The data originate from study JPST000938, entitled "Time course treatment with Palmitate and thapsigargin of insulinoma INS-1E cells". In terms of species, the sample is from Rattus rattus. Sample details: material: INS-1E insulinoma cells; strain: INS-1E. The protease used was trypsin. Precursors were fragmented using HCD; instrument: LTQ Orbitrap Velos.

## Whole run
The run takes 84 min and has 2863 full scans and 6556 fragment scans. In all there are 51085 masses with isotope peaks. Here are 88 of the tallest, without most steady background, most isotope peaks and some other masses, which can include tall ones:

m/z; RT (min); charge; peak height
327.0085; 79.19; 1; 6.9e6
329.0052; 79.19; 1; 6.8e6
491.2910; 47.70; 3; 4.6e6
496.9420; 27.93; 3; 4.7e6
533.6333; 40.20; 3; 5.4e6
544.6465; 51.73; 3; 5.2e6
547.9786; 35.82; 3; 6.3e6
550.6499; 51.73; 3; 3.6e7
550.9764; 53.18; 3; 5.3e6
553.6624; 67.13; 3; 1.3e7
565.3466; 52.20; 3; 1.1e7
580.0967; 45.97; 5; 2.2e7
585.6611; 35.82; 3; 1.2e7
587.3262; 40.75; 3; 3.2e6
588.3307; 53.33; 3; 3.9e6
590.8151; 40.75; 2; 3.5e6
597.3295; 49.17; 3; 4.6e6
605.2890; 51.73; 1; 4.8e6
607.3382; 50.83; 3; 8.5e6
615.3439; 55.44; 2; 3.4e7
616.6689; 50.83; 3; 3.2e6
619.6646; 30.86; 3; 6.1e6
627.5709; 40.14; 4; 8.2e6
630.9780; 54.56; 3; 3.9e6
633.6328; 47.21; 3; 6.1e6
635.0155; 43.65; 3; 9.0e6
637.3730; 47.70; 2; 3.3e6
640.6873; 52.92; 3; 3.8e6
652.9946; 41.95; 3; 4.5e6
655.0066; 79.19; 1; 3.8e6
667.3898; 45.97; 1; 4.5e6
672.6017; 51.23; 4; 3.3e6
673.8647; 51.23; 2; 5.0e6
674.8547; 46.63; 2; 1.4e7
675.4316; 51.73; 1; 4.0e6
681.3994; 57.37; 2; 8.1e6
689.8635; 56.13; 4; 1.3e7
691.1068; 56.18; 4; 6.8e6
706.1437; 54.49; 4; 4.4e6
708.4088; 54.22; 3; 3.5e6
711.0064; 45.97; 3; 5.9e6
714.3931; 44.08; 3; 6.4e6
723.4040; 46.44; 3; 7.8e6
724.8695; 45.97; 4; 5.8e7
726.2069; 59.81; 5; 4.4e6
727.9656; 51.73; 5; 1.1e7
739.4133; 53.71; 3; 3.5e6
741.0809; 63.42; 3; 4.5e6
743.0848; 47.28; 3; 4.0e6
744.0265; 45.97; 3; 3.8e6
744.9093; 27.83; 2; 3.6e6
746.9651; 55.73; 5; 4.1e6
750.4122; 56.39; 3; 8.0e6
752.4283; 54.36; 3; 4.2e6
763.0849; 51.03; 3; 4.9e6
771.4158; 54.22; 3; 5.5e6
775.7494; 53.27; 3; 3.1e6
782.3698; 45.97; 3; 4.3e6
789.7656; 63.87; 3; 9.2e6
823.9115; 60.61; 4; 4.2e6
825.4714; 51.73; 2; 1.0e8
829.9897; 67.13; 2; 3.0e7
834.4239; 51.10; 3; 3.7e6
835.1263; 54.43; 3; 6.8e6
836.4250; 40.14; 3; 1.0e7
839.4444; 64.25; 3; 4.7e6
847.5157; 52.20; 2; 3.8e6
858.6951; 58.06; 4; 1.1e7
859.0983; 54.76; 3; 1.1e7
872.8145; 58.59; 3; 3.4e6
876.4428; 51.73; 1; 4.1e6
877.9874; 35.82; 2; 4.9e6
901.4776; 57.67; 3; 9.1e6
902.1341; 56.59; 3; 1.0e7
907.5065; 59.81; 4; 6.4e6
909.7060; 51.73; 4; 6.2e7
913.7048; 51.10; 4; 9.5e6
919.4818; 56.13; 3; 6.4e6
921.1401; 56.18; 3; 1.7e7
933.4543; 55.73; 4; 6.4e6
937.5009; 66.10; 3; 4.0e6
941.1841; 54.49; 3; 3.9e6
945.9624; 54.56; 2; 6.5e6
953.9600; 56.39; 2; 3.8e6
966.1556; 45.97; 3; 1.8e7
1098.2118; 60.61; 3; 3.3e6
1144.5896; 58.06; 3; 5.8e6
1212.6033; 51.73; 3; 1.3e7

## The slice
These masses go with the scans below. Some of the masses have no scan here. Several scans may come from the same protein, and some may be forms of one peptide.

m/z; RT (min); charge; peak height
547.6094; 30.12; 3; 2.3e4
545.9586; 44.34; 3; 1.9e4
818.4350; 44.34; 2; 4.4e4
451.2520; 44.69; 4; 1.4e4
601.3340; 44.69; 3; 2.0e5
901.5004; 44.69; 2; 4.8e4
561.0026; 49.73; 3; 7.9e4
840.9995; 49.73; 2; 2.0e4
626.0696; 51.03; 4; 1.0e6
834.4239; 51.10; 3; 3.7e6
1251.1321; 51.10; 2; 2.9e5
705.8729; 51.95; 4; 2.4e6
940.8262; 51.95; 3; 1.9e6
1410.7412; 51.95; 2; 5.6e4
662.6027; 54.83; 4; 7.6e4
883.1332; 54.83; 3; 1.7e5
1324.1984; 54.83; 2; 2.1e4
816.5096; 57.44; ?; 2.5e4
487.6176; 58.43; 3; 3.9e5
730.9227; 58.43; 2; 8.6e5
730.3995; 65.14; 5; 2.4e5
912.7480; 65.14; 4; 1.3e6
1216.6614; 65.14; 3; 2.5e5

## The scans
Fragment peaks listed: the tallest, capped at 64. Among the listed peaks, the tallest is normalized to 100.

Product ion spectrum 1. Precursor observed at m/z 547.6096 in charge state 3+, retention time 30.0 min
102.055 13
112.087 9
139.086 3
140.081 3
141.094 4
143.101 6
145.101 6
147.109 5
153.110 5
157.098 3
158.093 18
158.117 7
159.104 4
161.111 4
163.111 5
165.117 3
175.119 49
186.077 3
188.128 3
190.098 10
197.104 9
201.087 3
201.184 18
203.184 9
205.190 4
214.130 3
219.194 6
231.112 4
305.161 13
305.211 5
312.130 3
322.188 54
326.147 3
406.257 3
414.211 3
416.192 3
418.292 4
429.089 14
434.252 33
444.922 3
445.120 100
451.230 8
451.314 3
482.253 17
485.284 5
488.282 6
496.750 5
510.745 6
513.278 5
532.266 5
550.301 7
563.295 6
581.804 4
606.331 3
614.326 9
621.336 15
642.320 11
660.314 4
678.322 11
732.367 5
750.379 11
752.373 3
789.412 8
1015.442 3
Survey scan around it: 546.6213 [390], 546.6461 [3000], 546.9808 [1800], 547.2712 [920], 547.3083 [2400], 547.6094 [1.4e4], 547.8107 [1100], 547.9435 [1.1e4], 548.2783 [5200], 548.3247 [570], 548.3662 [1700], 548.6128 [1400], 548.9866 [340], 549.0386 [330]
Annotation:
m/z 175.119: y1 +R
m/z 322.188: y2 +F
m/z 451.230: y3 +E
m/z 550.301: y4 +V
m/z 621.336: y5 +A
m/z 750.379: y6 +E
m/z 482.253: y8 2+ +GR
m/z 434.252: b1 +[iTRAQ8plex]-E
m/z 563.295: b2 +E
m/z 678.322: b3 +D
m/z 510.745: b6 2+ +GRE
m/z 660.314: b9 2+ +AVE
m/z 158.093: y1-NH3
m/z 305.161: y2-NH3
m/z 732.367: y6-H2O
m/z 406.257: a1
m/z 201.087: int EA
m/z 214.130: int GR
m/z 414.211: int GREA
m/z 102.055: immonium E
m/z 112.087: immonium R-NH3
m/z 305.211: intact tag
Proposed peptide: [iTRAQ8plex]-EEDGREAVEFR [0.99]
From: Proton-activated chloride channel (Pacc1, Q66H28, Rattus norvegicus)

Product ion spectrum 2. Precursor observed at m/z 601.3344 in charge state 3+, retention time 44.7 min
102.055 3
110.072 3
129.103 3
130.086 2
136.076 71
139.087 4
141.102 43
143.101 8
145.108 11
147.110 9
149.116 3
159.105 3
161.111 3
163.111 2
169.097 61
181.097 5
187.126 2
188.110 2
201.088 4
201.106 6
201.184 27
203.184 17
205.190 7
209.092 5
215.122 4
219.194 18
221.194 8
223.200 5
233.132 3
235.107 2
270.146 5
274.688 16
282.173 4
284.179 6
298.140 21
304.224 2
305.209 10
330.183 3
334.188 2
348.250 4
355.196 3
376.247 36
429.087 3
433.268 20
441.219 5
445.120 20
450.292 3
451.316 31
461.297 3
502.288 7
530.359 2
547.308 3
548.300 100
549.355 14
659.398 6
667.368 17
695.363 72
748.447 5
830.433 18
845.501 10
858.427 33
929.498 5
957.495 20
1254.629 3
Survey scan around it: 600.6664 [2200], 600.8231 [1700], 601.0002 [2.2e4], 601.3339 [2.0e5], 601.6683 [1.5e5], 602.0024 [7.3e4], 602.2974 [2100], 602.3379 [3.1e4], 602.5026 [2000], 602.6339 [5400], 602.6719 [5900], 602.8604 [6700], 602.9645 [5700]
Annotation:
m/z 451.316: y1 +K[iTRAQ8plex]
m/z 274.688: y2 2+ +P
m/z 748.447: y4 +AE
m/z 845.501: y5 +P
m/z 376.247: b1 +[iTRAQ8plex]-A
m/z 433.268: b2 +G
m/z 548.300: b3 +N[Deamidated]
m/z 695.363: b4 +F
m/z 858.427: b5 +Y
m/z 957.495: b6 +V
m/z 1254.629: b9 +PAE
m/z 530.359: y2-H2O
m/z 659.398: y3-H2O
m/z 348.250: a1
m/z 667.368: a4
m/z 830.433: a5
m/z 929.498: a6
m/z 141.102: int PA-CO
m/z 169.097: int PA
m/z 201.088: int AE
m/z 298.140: int PAE
m/z 102.055: immonium E
m/z 136.076: immonium Y
m/z 305.209: intact tag
Proposed peptide: [iTRAQ8plex]-AGN[Deamidated]FYVPAEPK[iTRAQ8plex] [0.99]
From: Large ribosomal subunit protein uL30 (Rpl7, P05426, Rattus norvegicus)

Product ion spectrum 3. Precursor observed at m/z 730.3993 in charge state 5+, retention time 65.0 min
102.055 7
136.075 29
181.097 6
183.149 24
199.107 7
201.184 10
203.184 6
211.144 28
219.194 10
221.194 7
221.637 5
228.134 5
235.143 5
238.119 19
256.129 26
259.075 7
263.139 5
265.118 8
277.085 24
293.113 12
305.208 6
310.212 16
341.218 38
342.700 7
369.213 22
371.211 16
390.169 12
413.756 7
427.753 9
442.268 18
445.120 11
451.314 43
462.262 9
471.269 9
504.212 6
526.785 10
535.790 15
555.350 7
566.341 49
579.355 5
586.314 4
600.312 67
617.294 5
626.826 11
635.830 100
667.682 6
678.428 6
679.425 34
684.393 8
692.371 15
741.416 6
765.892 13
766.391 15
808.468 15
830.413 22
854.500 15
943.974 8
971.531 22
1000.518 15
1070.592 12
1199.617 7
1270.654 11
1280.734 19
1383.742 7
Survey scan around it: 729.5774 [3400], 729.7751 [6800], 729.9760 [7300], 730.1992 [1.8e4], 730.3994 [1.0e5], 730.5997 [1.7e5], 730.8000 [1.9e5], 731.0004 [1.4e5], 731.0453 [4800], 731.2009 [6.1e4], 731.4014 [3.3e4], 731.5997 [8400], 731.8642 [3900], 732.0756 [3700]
Annotation:
m/z 451.314: y1 +K[iTRAQ8plex]
m/z 566.341: y2 +D
m/z 679.425: y3 +L
m/z 808.468: y4 +E
m/z 971.531: y5 +Y
m/z 1280.734: y8 +PIV
m/z 442.268: b1 +[iTRAQ8plex]-H
m/z 221.637: b1 2+
m/z 555.350: b2 +L
m/z 684.393: b3 +E
m/z 342.700: b3 2+
m/z 741.416: b4 +G
m/z 371.211: b4 2+
m/z 854.500: b5 +L
m/z 427.753: b5 2+
m/z 471.269: b6 2+ +S
m/z 535.790: b7 2+ +E
m/z 1199.617: b8 +E
m/z 600.312: b8 2+
m/z 1270.654: b9 +A
m/z 635.830: b9 2+
m/z 1383.742: b10 +I
m/z 692.371: b10 2+
m/z 765.892: b11 2+ +M[Oxidation]
m/z 830.413: b12 2+ +E
m/z 943.974: b14 2+ +LN
m/z 1000.518: b15 2+ +L
m/z 462.262: b6-H2O 2+
m/z 526.785: b7-H2O 2+
m/z 626.826: b9-H2O 2+
m/z 181.097: int PT-H2O
m/z 183.149: int LP-CO
m/z 199.107: int PT
m/z 211.144: int LP
m/z 228.134: int LN
m/z 235.143: int VY-CO
m/z 238.119: int PTG-H2O
m/z 256.129: int PTG
m/z 259.075: int M[Oxidation]E-H2O
m/z 263.139: int VY
m/z 265.118: int YE-CO
m/z 277.085: int M[Oxidation]E
m/z 293.113: int YE
m/z 310.212: int PIV
m/z 341.218: int LNL
m/z 369.213: int LPTG
m/z 390.169: int IM[Oxidation]E
m/z 504.212: int M[Oxidation]ELN
m/z 579.355: int PTGIPI
m/z 102.055: immonium E
m/z 136.075: immonium Y
m/z 305.208: intact tag
m/z 766.391: b11 2+ isotope
Proposed peptide: [iTRAQ8plex]-HLEGLSEEAIM[Oxidation]ELNLPTGIPIVYELDK[iTRAQ8plex] [0.99]
From: Phosphoglycerate mutase 1 (Pgam1, P25113, Rattus norvegicus)

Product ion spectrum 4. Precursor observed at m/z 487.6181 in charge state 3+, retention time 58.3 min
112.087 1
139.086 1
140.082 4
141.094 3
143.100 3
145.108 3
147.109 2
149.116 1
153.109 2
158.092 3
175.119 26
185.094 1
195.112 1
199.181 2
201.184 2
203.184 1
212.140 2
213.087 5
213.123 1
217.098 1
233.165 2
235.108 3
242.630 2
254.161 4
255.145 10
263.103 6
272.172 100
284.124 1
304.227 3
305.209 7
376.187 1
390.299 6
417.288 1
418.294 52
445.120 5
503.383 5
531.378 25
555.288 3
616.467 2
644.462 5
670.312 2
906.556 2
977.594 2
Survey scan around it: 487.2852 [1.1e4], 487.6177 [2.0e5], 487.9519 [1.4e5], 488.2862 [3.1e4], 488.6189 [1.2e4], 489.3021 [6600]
Annotation:
m/z 175.119: y1 +R
m/z 272.172: y2 +P
m/z 242.630: y4 2+ +PD
m/z 555.288: y5 +A
m/z 670.312: y6 +D
m/z 418.294: b1 +[iTRAQ8plex]-L
m/z 531.378: b2 +L
m/z 644.462: b3 +L
m/z 906.556: b5 +FD
m/z 977.594: b6 +A
m/z 158.092: y1-NH3
m/z 254.161: y2-H2O
m/z 255.145: y2-NH3
m/z 185.094: y3-H2O 2+
m/z 390.299: a1
m/z 503.383: a2
m/z 616.467: a3
m/z 213.087: int PD
m/z 235.108: int FD-CO
m/z 263.103: int FD
m/z 284.124: int DAP
m/z 376.187: int LFD
m/z 112.087: immonium R-NH3
m/z 305.209: intact tag
Proposed peptide: [iTRAQ8plex]-LLLFDAPDPR [0.99]
From: non-specific serine/threonine protein kinase (Cdc42bpg, D3Z837, Rattus norvegicus)

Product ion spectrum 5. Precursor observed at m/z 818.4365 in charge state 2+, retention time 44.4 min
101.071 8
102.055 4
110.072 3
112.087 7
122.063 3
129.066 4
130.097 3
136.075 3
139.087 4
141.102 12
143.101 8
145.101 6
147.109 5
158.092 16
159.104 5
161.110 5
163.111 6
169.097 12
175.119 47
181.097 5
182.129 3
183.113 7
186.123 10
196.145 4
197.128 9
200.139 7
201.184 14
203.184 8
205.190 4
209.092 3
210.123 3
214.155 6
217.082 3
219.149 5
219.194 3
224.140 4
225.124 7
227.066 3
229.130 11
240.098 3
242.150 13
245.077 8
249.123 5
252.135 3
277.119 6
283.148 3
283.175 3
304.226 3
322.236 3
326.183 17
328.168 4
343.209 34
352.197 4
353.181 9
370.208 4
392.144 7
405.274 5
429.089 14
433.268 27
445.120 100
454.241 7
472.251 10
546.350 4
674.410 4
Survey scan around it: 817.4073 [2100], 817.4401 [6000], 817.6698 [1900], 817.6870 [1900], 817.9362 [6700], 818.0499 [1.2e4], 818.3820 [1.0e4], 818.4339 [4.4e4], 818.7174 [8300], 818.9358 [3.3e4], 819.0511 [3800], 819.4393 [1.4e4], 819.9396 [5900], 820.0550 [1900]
Annotation:
m/z 175.119: y1 +R
m/z 343.209: y3 +PA
m/z 472.251: y4 +E
m/z 433.268: b1 +[iTRAQ8plex]-Q
m/z 546.350: b2 +I
m/z 674.410: b3 +Q
m/z 158.092: y1-NH3
m/z 229.130: y2-NH3
m/z 326.183: y3-NH3
m/z 454.241: y4-H2O
m/z 405.274: a1
m/z 392.144: int FED
m/z 101.071: immonium Q
m/z 102.055: immonium E
m/z 112.087: immonium R-NH3
Proposed peptide: [iTRAQ8plex]-QIQVFEDEPAR [0.99]
From: Interleukin-1 receptor accessory protein (Il1rap, Q63621, Rattus norvegicus)

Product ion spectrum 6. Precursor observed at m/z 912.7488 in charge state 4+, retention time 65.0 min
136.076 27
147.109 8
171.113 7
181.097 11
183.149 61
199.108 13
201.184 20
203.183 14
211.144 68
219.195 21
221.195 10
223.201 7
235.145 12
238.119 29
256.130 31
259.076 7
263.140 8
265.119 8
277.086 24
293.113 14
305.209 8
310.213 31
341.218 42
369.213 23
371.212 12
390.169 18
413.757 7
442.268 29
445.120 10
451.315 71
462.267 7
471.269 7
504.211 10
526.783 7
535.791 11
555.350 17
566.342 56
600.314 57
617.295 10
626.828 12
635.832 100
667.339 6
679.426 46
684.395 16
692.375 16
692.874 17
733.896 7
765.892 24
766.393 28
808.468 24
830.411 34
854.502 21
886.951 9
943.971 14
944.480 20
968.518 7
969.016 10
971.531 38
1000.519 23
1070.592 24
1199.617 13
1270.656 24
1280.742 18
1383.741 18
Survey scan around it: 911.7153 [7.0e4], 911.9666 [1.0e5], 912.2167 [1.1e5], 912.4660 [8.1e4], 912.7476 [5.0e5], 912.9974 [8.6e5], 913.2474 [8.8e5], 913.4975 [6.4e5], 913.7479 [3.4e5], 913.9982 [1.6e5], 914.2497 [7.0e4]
Same neutral mass as scan 3, at another charge and at about the same time. The peaks in common include that scan's b14 2+, b15 2+, y1, y2, y3, y4, y5 and y8.
Annotation:
m/z 451.315: y1 +K[iTRAQ8plex]
m/z 566.342: y2 +D
m/z 679.426: y3 +L
m/z 808.468: y4 +E
m/z 971.531: y5 +Y
m/z 1280.742: y8 +PIV
m/z 442.268: b1 +[iTRAQ8plex]-H
m/z 555.350: b2 +L
m/z 684.395: b3 +E
m/z 371.212: b4 2+ +G
m/z 854.502: b5 +L
m/z 471.269: b6 2+ +S
m/z 535.791: b7 2+ +E
m/z 1199.617: b8 +E
m/z 600.314: b8 2+
m/z 1270.656: b9 +A
m/z 635.832: b9 2+
m/z 1383.741: b10 +I
m/z 692.375: b10 2+
m/z 765.892: b11 2+ +M[Oxidation]
m/z 830.411: b12 2+ +E
m/z 886.951: b13 2+ +L
m/z 943.971: b14 2+ +N
m/z 1000.519: b15 2+ +L
m/z 462.267: b6-H2O 2+
m/z 526.783: b7-H2O 2+
m/z 626.828: b9-H2O 2+
m/z 171.113: int GL
m/z 181.097: int PT-H2O
m/z 183.149: int LP-CO
m/z 199.108: int PT
m/z 211.144: int LP
m/z 235.145: int VY-CO
m/z 238.119: int PTG-H2O
m/z 256.130: int PTG
m/z 259.076: int M[Oxidation]E-H2O
m/z 263.140: int VY
m/z 265.119: int YE-CO
m/z 277.086: int M[Oxidation]E
m/z 293.113: int YE
m/z 310.213: int PIV
m/z 341.218: int LNL
m/z 369.213: int LPTG
m/z 390.169: int IM[Oxidation]E
m/z 504.211: int M[Oxidation]ELN
m/z 136.076: immonium Y
m/z 305.209: intact tag
m/z 692.874: b10 2+ isotope
m/z 766.393: b11 2+ isotope
m/z 944.480: b14 2+ isotope
Proposed peptide: [iTRAQ8plex]-HLEGLSEEAIM[Oxidation]ELNLPTGIPIVYELDK[iTRAQ8plex] [0.99]
From: Phosphoglycerate mutase 1 (Pgam1, P25113, Rattus norvegicus)

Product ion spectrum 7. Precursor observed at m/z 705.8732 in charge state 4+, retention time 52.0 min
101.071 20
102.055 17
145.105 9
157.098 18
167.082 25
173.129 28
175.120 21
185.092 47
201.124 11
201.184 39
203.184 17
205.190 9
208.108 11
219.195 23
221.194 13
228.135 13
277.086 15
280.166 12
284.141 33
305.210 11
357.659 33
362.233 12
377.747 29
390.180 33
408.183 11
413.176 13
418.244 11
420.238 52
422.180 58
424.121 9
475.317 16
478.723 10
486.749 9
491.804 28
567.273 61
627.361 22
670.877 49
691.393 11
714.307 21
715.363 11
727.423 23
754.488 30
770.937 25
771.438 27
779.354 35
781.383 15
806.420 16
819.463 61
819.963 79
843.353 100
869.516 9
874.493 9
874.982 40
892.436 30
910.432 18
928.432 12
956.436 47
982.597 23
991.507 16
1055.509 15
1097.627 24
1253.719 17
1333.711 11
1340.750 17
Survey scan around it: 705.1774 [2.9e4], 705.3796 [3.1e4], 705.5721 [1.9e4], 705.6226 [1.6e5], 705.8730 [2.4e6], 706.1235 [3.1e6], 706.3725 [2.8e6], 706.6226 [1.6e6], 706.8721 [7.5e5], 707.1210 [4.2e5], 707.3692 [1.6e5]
Annotation:
m/z 175.120: y1 +R
m/z 754.488: y3 +K[iTRAQ8plex]F
m/z 377.747: y3 2+
m/z 869.516: y4 +D
m/z 982.597: y5 +L
m/z 491.804: y5 2+
m/z 1097.627: y6 +D
m/z 1253.719: y8 +GV
m/z 627.361: y8 2+
m/z 1340.750: y9 +S
m/z 670.877: y9 2+
m/z 727.423: y10 2+ +I
m/z 770.937: y11 2+ +S
m/z 819.463: y12 2+ +P
m/z 420.238: b1 +[iTRAQ8plex]-D
m/z 567.273: b2 +M[Oxidation]
m/z 714.307: b3 +M[Oxidation]
m/z 843.353: b4 +E
m/z 956.436: b5 +L
m/z 1055.509: b6 +V
m/z 874.493: y13-H2O 2+
m/z 874.982: y13-NH3 2+
m/z 779.354: b4-CH4SO
m/z 892.436: b5-CH4SO
m/z 991.507: b6-CH4SO
m/z 928.432: a5
m/z 157.098: int GV
m/z 167.082: int PS-H2O
m/z 173.129: int SI-CO
m/z 185.092: int PS
m/z 201.124: int SI
m/z 228.135: int VQ
m/z 277.086: int M[Oxidation]E
m/z 424.121: int M[Oxidation]M[Oxidation]E
m/z 101.071: immonium Q
m/z 102.055: immonium E
m/z 305.210: intact tag
m/z 771.438: y11 2+ isotope
m/z 819.963: y12 2+ isotope
Proposed peptide: [iTRAQ8plex]-DM[Oxidation]M[Oxidation]ELVQPSISGVDLDK[iTRAQ8plex]FR [0.99]
From: Secretagogin (Scgn, Q6R556, Rattus norvegicus)

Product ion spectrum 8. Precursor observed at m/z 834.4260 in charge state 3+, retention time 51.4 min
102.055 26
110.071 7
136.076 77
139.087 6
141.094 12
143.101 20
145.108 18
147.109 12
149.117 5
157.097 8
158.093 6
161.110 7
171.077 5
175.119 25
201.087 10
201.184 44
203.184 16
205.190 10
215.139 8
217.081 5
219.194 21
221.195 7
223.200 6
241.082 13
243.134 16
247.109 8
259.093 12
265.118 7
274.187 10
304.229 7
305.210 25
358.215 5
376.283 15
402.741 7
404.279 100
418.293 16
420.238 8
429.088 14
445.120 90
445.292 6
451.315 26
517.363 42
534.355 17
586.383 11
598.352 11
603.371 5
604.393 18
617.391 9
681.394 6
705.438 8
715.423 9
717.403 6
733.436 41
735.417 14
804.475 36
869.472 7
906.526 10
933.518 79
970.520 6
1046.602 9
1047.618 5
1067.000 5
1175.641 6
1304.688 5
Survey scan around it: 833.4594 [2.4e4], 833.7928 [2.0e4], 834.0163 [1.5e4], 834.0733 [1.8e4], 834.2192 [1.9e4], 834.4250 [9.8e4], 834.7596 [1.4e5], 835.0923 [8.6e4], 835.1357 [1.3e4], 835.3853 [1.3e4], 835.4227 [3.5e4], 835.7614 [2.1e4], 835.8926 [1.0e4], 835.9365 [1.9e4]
Annotation:
m/z 451.315: y1 +K[iTRAQ8plex]
m/z 598.352: y2 +M[Oxidation]
m/z 404.279: b1 +[iTRAQ8plex]-V
m/z 517.363: b2 +I
m/z 604.393: b3 +S
m/z 733.436: b4 +E
m/z 804.475: b5 +A
m/z 933.518: b6 +E
m/z 1046.602: b7 +L
m/z 1175.641: b8 +E
m/z 1304.688: b9 +E
m/z 534.355: y2-CH4SO
m/z 681.394: y3-CH4SO
m/z 869.472: y5-CH4SO
m/z 970.520: y6-CH4SO
m/z 586.383: b3-H2O
m/z 715.423: b4-H2O
m/z 376.283: a1
m/z 705.438: a4
m/z 201.087: int EA
m/z 215.139: int EL-CO
m/z 217.081: int SE
m/z 241.082: int EE-H2O
m/z 243.134: int EL
m/z 247.109: int YT-H2O
m/z 259.093: int EE
m/z 265.118: int YT
m/z 102.055: immonium E
m/z 136.076: immonium Y
m/z 305.210: intact tag
m/z 1047.618: b7 isotope
Proposed peptide: [iTRAQ8plex]-VISEAELEEYTSTM[Oxidation]M[Oxidation]K[iTRAQ8plex] [0.99]
From: a variant or close relative of Secretagogin (Scgn, Q6R556, Rattus norvegicus)

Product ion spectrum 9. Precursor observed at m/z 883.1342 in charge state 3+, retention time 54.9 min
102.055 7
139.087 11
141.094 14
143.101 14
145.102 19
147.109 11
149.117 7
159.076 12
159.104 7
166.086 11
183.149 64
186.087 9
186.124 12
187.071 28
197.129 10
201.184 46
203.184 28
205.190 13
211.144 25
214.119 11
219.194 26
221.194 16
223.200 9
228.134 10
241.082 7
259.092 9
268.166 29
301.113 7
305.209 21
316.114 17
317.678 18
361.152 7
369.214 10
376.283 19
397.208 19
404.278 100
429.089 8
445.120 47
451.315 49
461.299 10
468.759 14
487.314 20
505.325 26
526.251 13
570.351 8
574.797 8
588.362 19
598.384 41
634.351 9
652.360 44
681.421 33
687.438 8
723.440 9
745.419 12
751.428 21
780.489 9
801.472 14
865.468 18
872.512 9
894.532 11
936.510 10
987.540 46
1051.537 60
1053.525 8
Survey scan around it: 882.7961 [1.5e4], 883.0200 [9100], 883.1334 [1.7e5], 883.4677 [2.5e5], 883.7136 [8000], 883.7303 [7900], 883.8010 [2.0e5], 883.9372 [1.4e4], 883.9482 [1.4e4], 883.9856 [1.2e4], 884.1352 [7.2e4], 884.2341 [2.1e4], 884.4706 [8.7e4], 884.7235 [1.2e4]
Annotation:
m/z 451.315: y1 +K[iTRAQ8plex]
m/z 598.384: y2 +F
m/z 745.419: y3 +M[Oxidation]
m/z 404.278: b1 +[iTRAQ8plex]-V
m/z 505.325: b2 +T
m/z 652.360: b3 +M[Oxidation]
m/z 751.428: b4 +V
m/z 865.468: b5 +N
m/z 936.510: b6 +A
m/z 1051.537: b7 +D
m/z 681.421: y3-CH4SO
m/z 780.489: y4-CH4SO
m/z 894.532: y5-CH4SO
m/z 487.314: b2-H2O
m/z 588.362: b3-CH4SO
m/z 634.351: b3-H2O
m/z 687.438: b4-CH4SO
m/z 801.472: b5-CH4SO
m/z 872.512: b6-CH4SO
m/z 987.540: b7-CH4SO
m/z 376.283: a1
m/z 723.440: a4
m/z 268.166: int PLG
m/z 301.113: int NAD
m/z 316.114: int GEE
m/z 361.152: int M[Oxidation]VN
m/z 397.208: int ADPL
m/z 526.251: int PLGEE
m/z 102.055: immonium E
m/z 305.209: intact tag
Proposed peptide: [iTRAQ8plex]-VTM[Oxidation]VNADPLGEEINVM[Oxidation]FK[iTRAQ8plex] [0.99]
From: Phosphatidylinositol 4-phosphate 3-kinase C2 domain-containing subunit alpha (Pik3c2a, D3ZTF6, Rattus norvegicus)

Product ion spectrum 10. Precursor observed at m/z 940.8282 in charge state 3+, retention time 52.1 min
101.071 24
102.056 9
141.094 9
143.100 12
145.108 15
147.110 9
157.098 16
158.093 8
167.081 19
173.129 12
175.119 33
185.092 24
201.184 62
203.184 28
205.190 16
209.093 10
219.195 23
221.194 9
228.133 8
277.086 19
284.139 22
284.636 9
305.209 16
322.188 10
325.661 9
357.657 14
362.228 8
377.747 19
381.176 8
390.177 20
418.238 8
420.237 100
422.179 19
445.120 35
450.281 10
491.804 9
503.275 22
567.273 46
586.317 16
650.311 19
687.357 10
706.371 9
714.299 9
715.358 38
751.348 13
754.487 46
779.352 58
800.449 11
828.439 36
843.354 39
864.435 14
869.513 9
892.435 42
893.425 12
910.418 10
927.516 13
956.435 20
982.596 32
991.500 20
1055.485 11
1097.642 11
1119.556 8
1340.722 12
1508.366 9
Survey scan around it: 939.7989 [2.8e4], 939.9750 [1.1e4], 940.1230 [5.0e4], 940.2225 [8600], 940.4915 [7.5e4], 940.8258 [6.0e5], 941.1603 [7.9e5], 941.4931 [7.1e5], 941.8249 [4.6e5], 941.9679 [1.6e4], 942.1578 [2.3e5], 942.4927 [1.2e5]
Same neutral mass as scan 7, in a different charge state and at about the same time. The peaks in common include scan 7's y1, y3, y3 2+, y4, y5, y5 2+, y6 and y9.
Annotation:
m/z 175.119: y1 +R
m/z 322.188: y2 +F
m/z 754.487: y3 +K[iTRAQ8plex]
m/z 377.747: y3 2+
m/z 869.513: y4 +D
m/z 982.596: y5 +L
m/z 491.804: y5 2+
m/z 1097.642: y6 +D
m/z 1340.722: y9 +SGV
m/z 420.237: b1 +[iTRAQ8plex]-D
m/z 567.273: b2 +M[Oxidation]
m/z 714.299: b3 +M[Oxidation]
m/z 843.354: b4 +E
m/z 956.435: b5 +L
m/z 1055.485: b6 +V
m/z 158.093: y1-NH3
m/z 503.275: b2-CH4SO
m/z 650.311: b3-CH4SO
m/z 779.352: b4-CH4SO
m/z 892.435: b5-CH4SO
m/z 991.500: b6-CH4SO
m/z 1119.556: b7-CH4SO
m/z 101.071: immonium Q
m/z 102.056: immonium E
m/z 305.209: intact tag
m/z 893.425: b5-CH4SO isotope
Proposed peptide: [iTRAQ8plex]-DM[Oxidation]M[Oxidation]ELVQPSISGVDLDK[iTRAQ8plex]FR [0.99]
From: Secretagogin (Scgn, Q6R556, Rattus norvegicus)

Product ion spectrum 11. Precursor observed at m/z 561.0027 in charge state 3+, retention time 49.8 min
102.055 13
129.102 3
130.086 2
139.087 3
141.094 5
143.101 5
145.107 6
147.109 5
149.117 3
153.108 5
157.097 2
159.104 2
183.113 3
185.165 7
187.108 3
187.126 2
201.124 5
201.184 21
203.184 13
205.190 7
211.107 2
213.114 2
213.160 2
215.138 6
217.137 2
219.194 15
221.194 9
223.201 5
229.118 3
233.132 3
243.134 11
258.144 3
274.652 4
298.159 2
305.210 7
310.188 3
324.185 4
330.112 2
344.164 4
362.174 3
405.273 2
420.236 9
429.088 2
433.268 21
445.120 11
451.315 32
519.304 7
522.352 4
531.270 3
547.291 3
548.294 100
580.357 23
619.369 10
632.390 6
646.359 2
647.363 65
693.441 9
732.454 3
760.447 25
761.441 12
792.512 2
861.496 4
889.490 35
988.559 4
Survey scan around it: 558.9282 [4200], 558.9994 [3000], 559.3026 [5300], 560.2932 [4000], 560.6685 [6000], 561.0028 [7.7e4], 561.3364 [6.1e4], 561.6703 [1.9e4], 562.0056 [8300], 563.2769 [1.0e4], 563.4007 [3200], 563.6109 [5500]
Annotation:
m/z 451.315: y1 +K[iTRAQ8plex]
m/z 580.357: y2 +E
m/z 693.441: y3 +I
m/z 792.512: y4 +V
m/z 433.268: b1 +[iTRAQ8plex]-Q
m/z 548.294: b2 +D
m/z 647.363: b3 +V
m/z 760.447: b4 +I
m/z 889.490: b5 +E
m/z 988.559: b6 +V
m/z 531.270: b2-NH3
m/z 405.273: a1
m/z 619.369: a3
m/z 732.454: a4
m/z 861.496: a5
m/z 185.165: int VI-CO
m/z 201.124: int EV-CO
m/z 211.107: int EV-H2O
m/z 213.160: int VI
m/z 215.138: int IE-CO
m/z 229.118: int EV
m/z 243.134: int IE
m/z 102.055: immonium E
m/z 305.210: intact tag
m/z 761.441: b4 isotope
Proposed peptide: [iTRAQ8plex]-QDVIEVIEK[iTRAQ8plex] [0.99]
From: DNA-directed RNA polymerase subunit (Polr2a, D4A5A6, Rattus norvegicus)

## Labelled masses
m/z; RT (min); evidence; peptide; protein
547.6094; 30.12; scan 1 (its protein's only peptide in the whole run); [iTRAQ8plex]-EEDGREAVEFR; Pacc1 (rests on one peptide)
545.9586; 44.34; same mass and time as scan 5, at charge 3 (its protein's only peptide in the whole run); [iTRAQ8plex]-QIQVFEDEPAR; Il1rap (rests on one peptide)
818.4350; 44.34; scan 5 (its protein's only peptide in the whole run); [iTRAQ8plex]-QIQVFEDEPAR; Il1rap (rests on one peptide)
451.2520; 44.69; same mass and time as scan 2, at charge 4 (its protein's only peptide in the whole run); [iTRAQ8plex]-AGN[Deamidated]FYVPAEPK[iTRAQ8plex]; Rpl7 (rests on one peptide)
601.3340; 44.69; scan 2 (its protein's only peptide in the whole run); [iTRAQ8plex]-AGN[Deamidated]FYVPAEPK[iTRAQ8plex]; Rpl7 (rests on one peptide)
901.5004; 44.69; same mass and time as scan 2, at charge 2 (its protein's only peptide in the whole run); [iTRAQ8plex]-AGN[Deamidated]FYVPAEPK[iTRAQ8plex]; Rpl7 (rests on one peptide)
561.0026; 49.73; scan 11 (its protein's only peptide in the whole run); [iTRAQ8plex]-QDVIEVIEK[iTRAQ8plex]; Polr2a (rests on one peptide)
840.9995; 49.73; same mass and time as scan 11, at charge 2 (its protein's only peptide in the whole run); [iTRAQ8plex]-QDVIEVIEK[iTRAQ8plex]; Polr2a (rests on one peptide)
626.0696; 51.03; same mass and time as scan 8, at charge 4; [iTRAQ8plex]-VISEAELEEYTSTM[Oxidation]M[Oxidation]K[iTRAQ8plex]; a variant or close relative of Scgn
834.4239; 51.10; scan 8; [iTRAQ8plex]-VISEAELEEYTSTM[Oxidation]M[Oxidation]K[iTRAQ8plex]; a variant or close relative of Scgn
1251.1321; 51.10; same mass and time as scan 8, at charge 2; [iTRAQ8plex]-VISEAELEEYTSTM[Oxidation]M[Oxidation]K[iTRAQ8plex]; a variant or close relative of Scgn
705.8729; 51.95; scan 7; [iTRAQ8plex]-DM[Oxidation]M[Oxidation]ELVQPSISGVDLDK[iTRAQ8plex]FR; Scgn
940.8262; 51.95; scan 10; [iTRAQ8plex]-DM[Oxidation]M[Oxidation]ELVQPSISGVDLDK[iTRAQ8plex]FR; Scgn
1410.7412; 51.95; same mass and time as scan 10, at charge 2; [iTRAQ8plex]-DM[Oxidation]M[Oxidation]ELVQPSISGVDLDK[iTRAQ8plex]FR; Scgn
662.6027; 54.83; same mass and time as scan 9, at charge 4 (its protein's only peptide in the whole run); [iTRAQ8plex]-VTM[Oxidation]VNADPLGEEINVM[Oxidation]FK[iTRAQ8plex]; Pik3c2a (rests on one peptide)
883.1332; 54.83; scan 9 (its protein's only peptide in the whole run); [iTRAQ8plex]-VTM[Oxidation]VNADPLGEEINVM[Oxidation]FK[iTRAQ8plex]; Pik3c2a (rests on one peptide)
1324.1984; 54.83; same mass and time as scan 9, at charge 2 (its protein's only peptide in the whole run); [iTRAQ8plex]-VTM[Oxidation]VNADPLGEEINVM[Oxidation]FK[iTRAQ8plex]; Pik3c2a (rests on one peptide)
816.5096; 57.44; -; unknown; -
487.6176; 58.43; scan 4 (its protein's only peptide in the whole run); [iTRAQ8plex]-LLLFDAPDPR; Cdc42bpg (rests on one peptide)
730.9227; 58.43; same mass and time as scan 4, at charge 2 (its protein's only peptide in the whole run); [iTRAQ8plex]-LLLFDAPDPR; Cdc42bpg (rests on one peptide)
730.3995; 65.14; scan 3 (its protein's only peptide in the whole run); [iTRAQ8plex]-HLEGLSEEAIM[Oxidation]ELNLPTGIPIVYELDK[iTRAQ8plex]; Pgam1 (rests on one peptide)
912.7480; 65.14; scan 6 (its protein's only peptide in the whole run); [iTRAQ8plex]-HLEGLSEEAIM[Oxidation]ELNLPTGIPIVYELDK[iTRAQ8plex]; Pgam1 (rests on one peptide)
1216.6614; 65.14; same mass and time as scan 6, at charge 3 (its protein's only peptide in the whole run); [iTRAQ8plex]-HLEGLSEEAIM[Oxidation]ELNLPTGIPIVYELDK[iTRAQ8plex]; Pgam1 (rests on one peptide)

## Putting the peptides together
- Scans 7, 8 and 10: 2 peptides of Secretagogin (Scgn, Q6R556, Rattus norvegicus) or of its close relatives.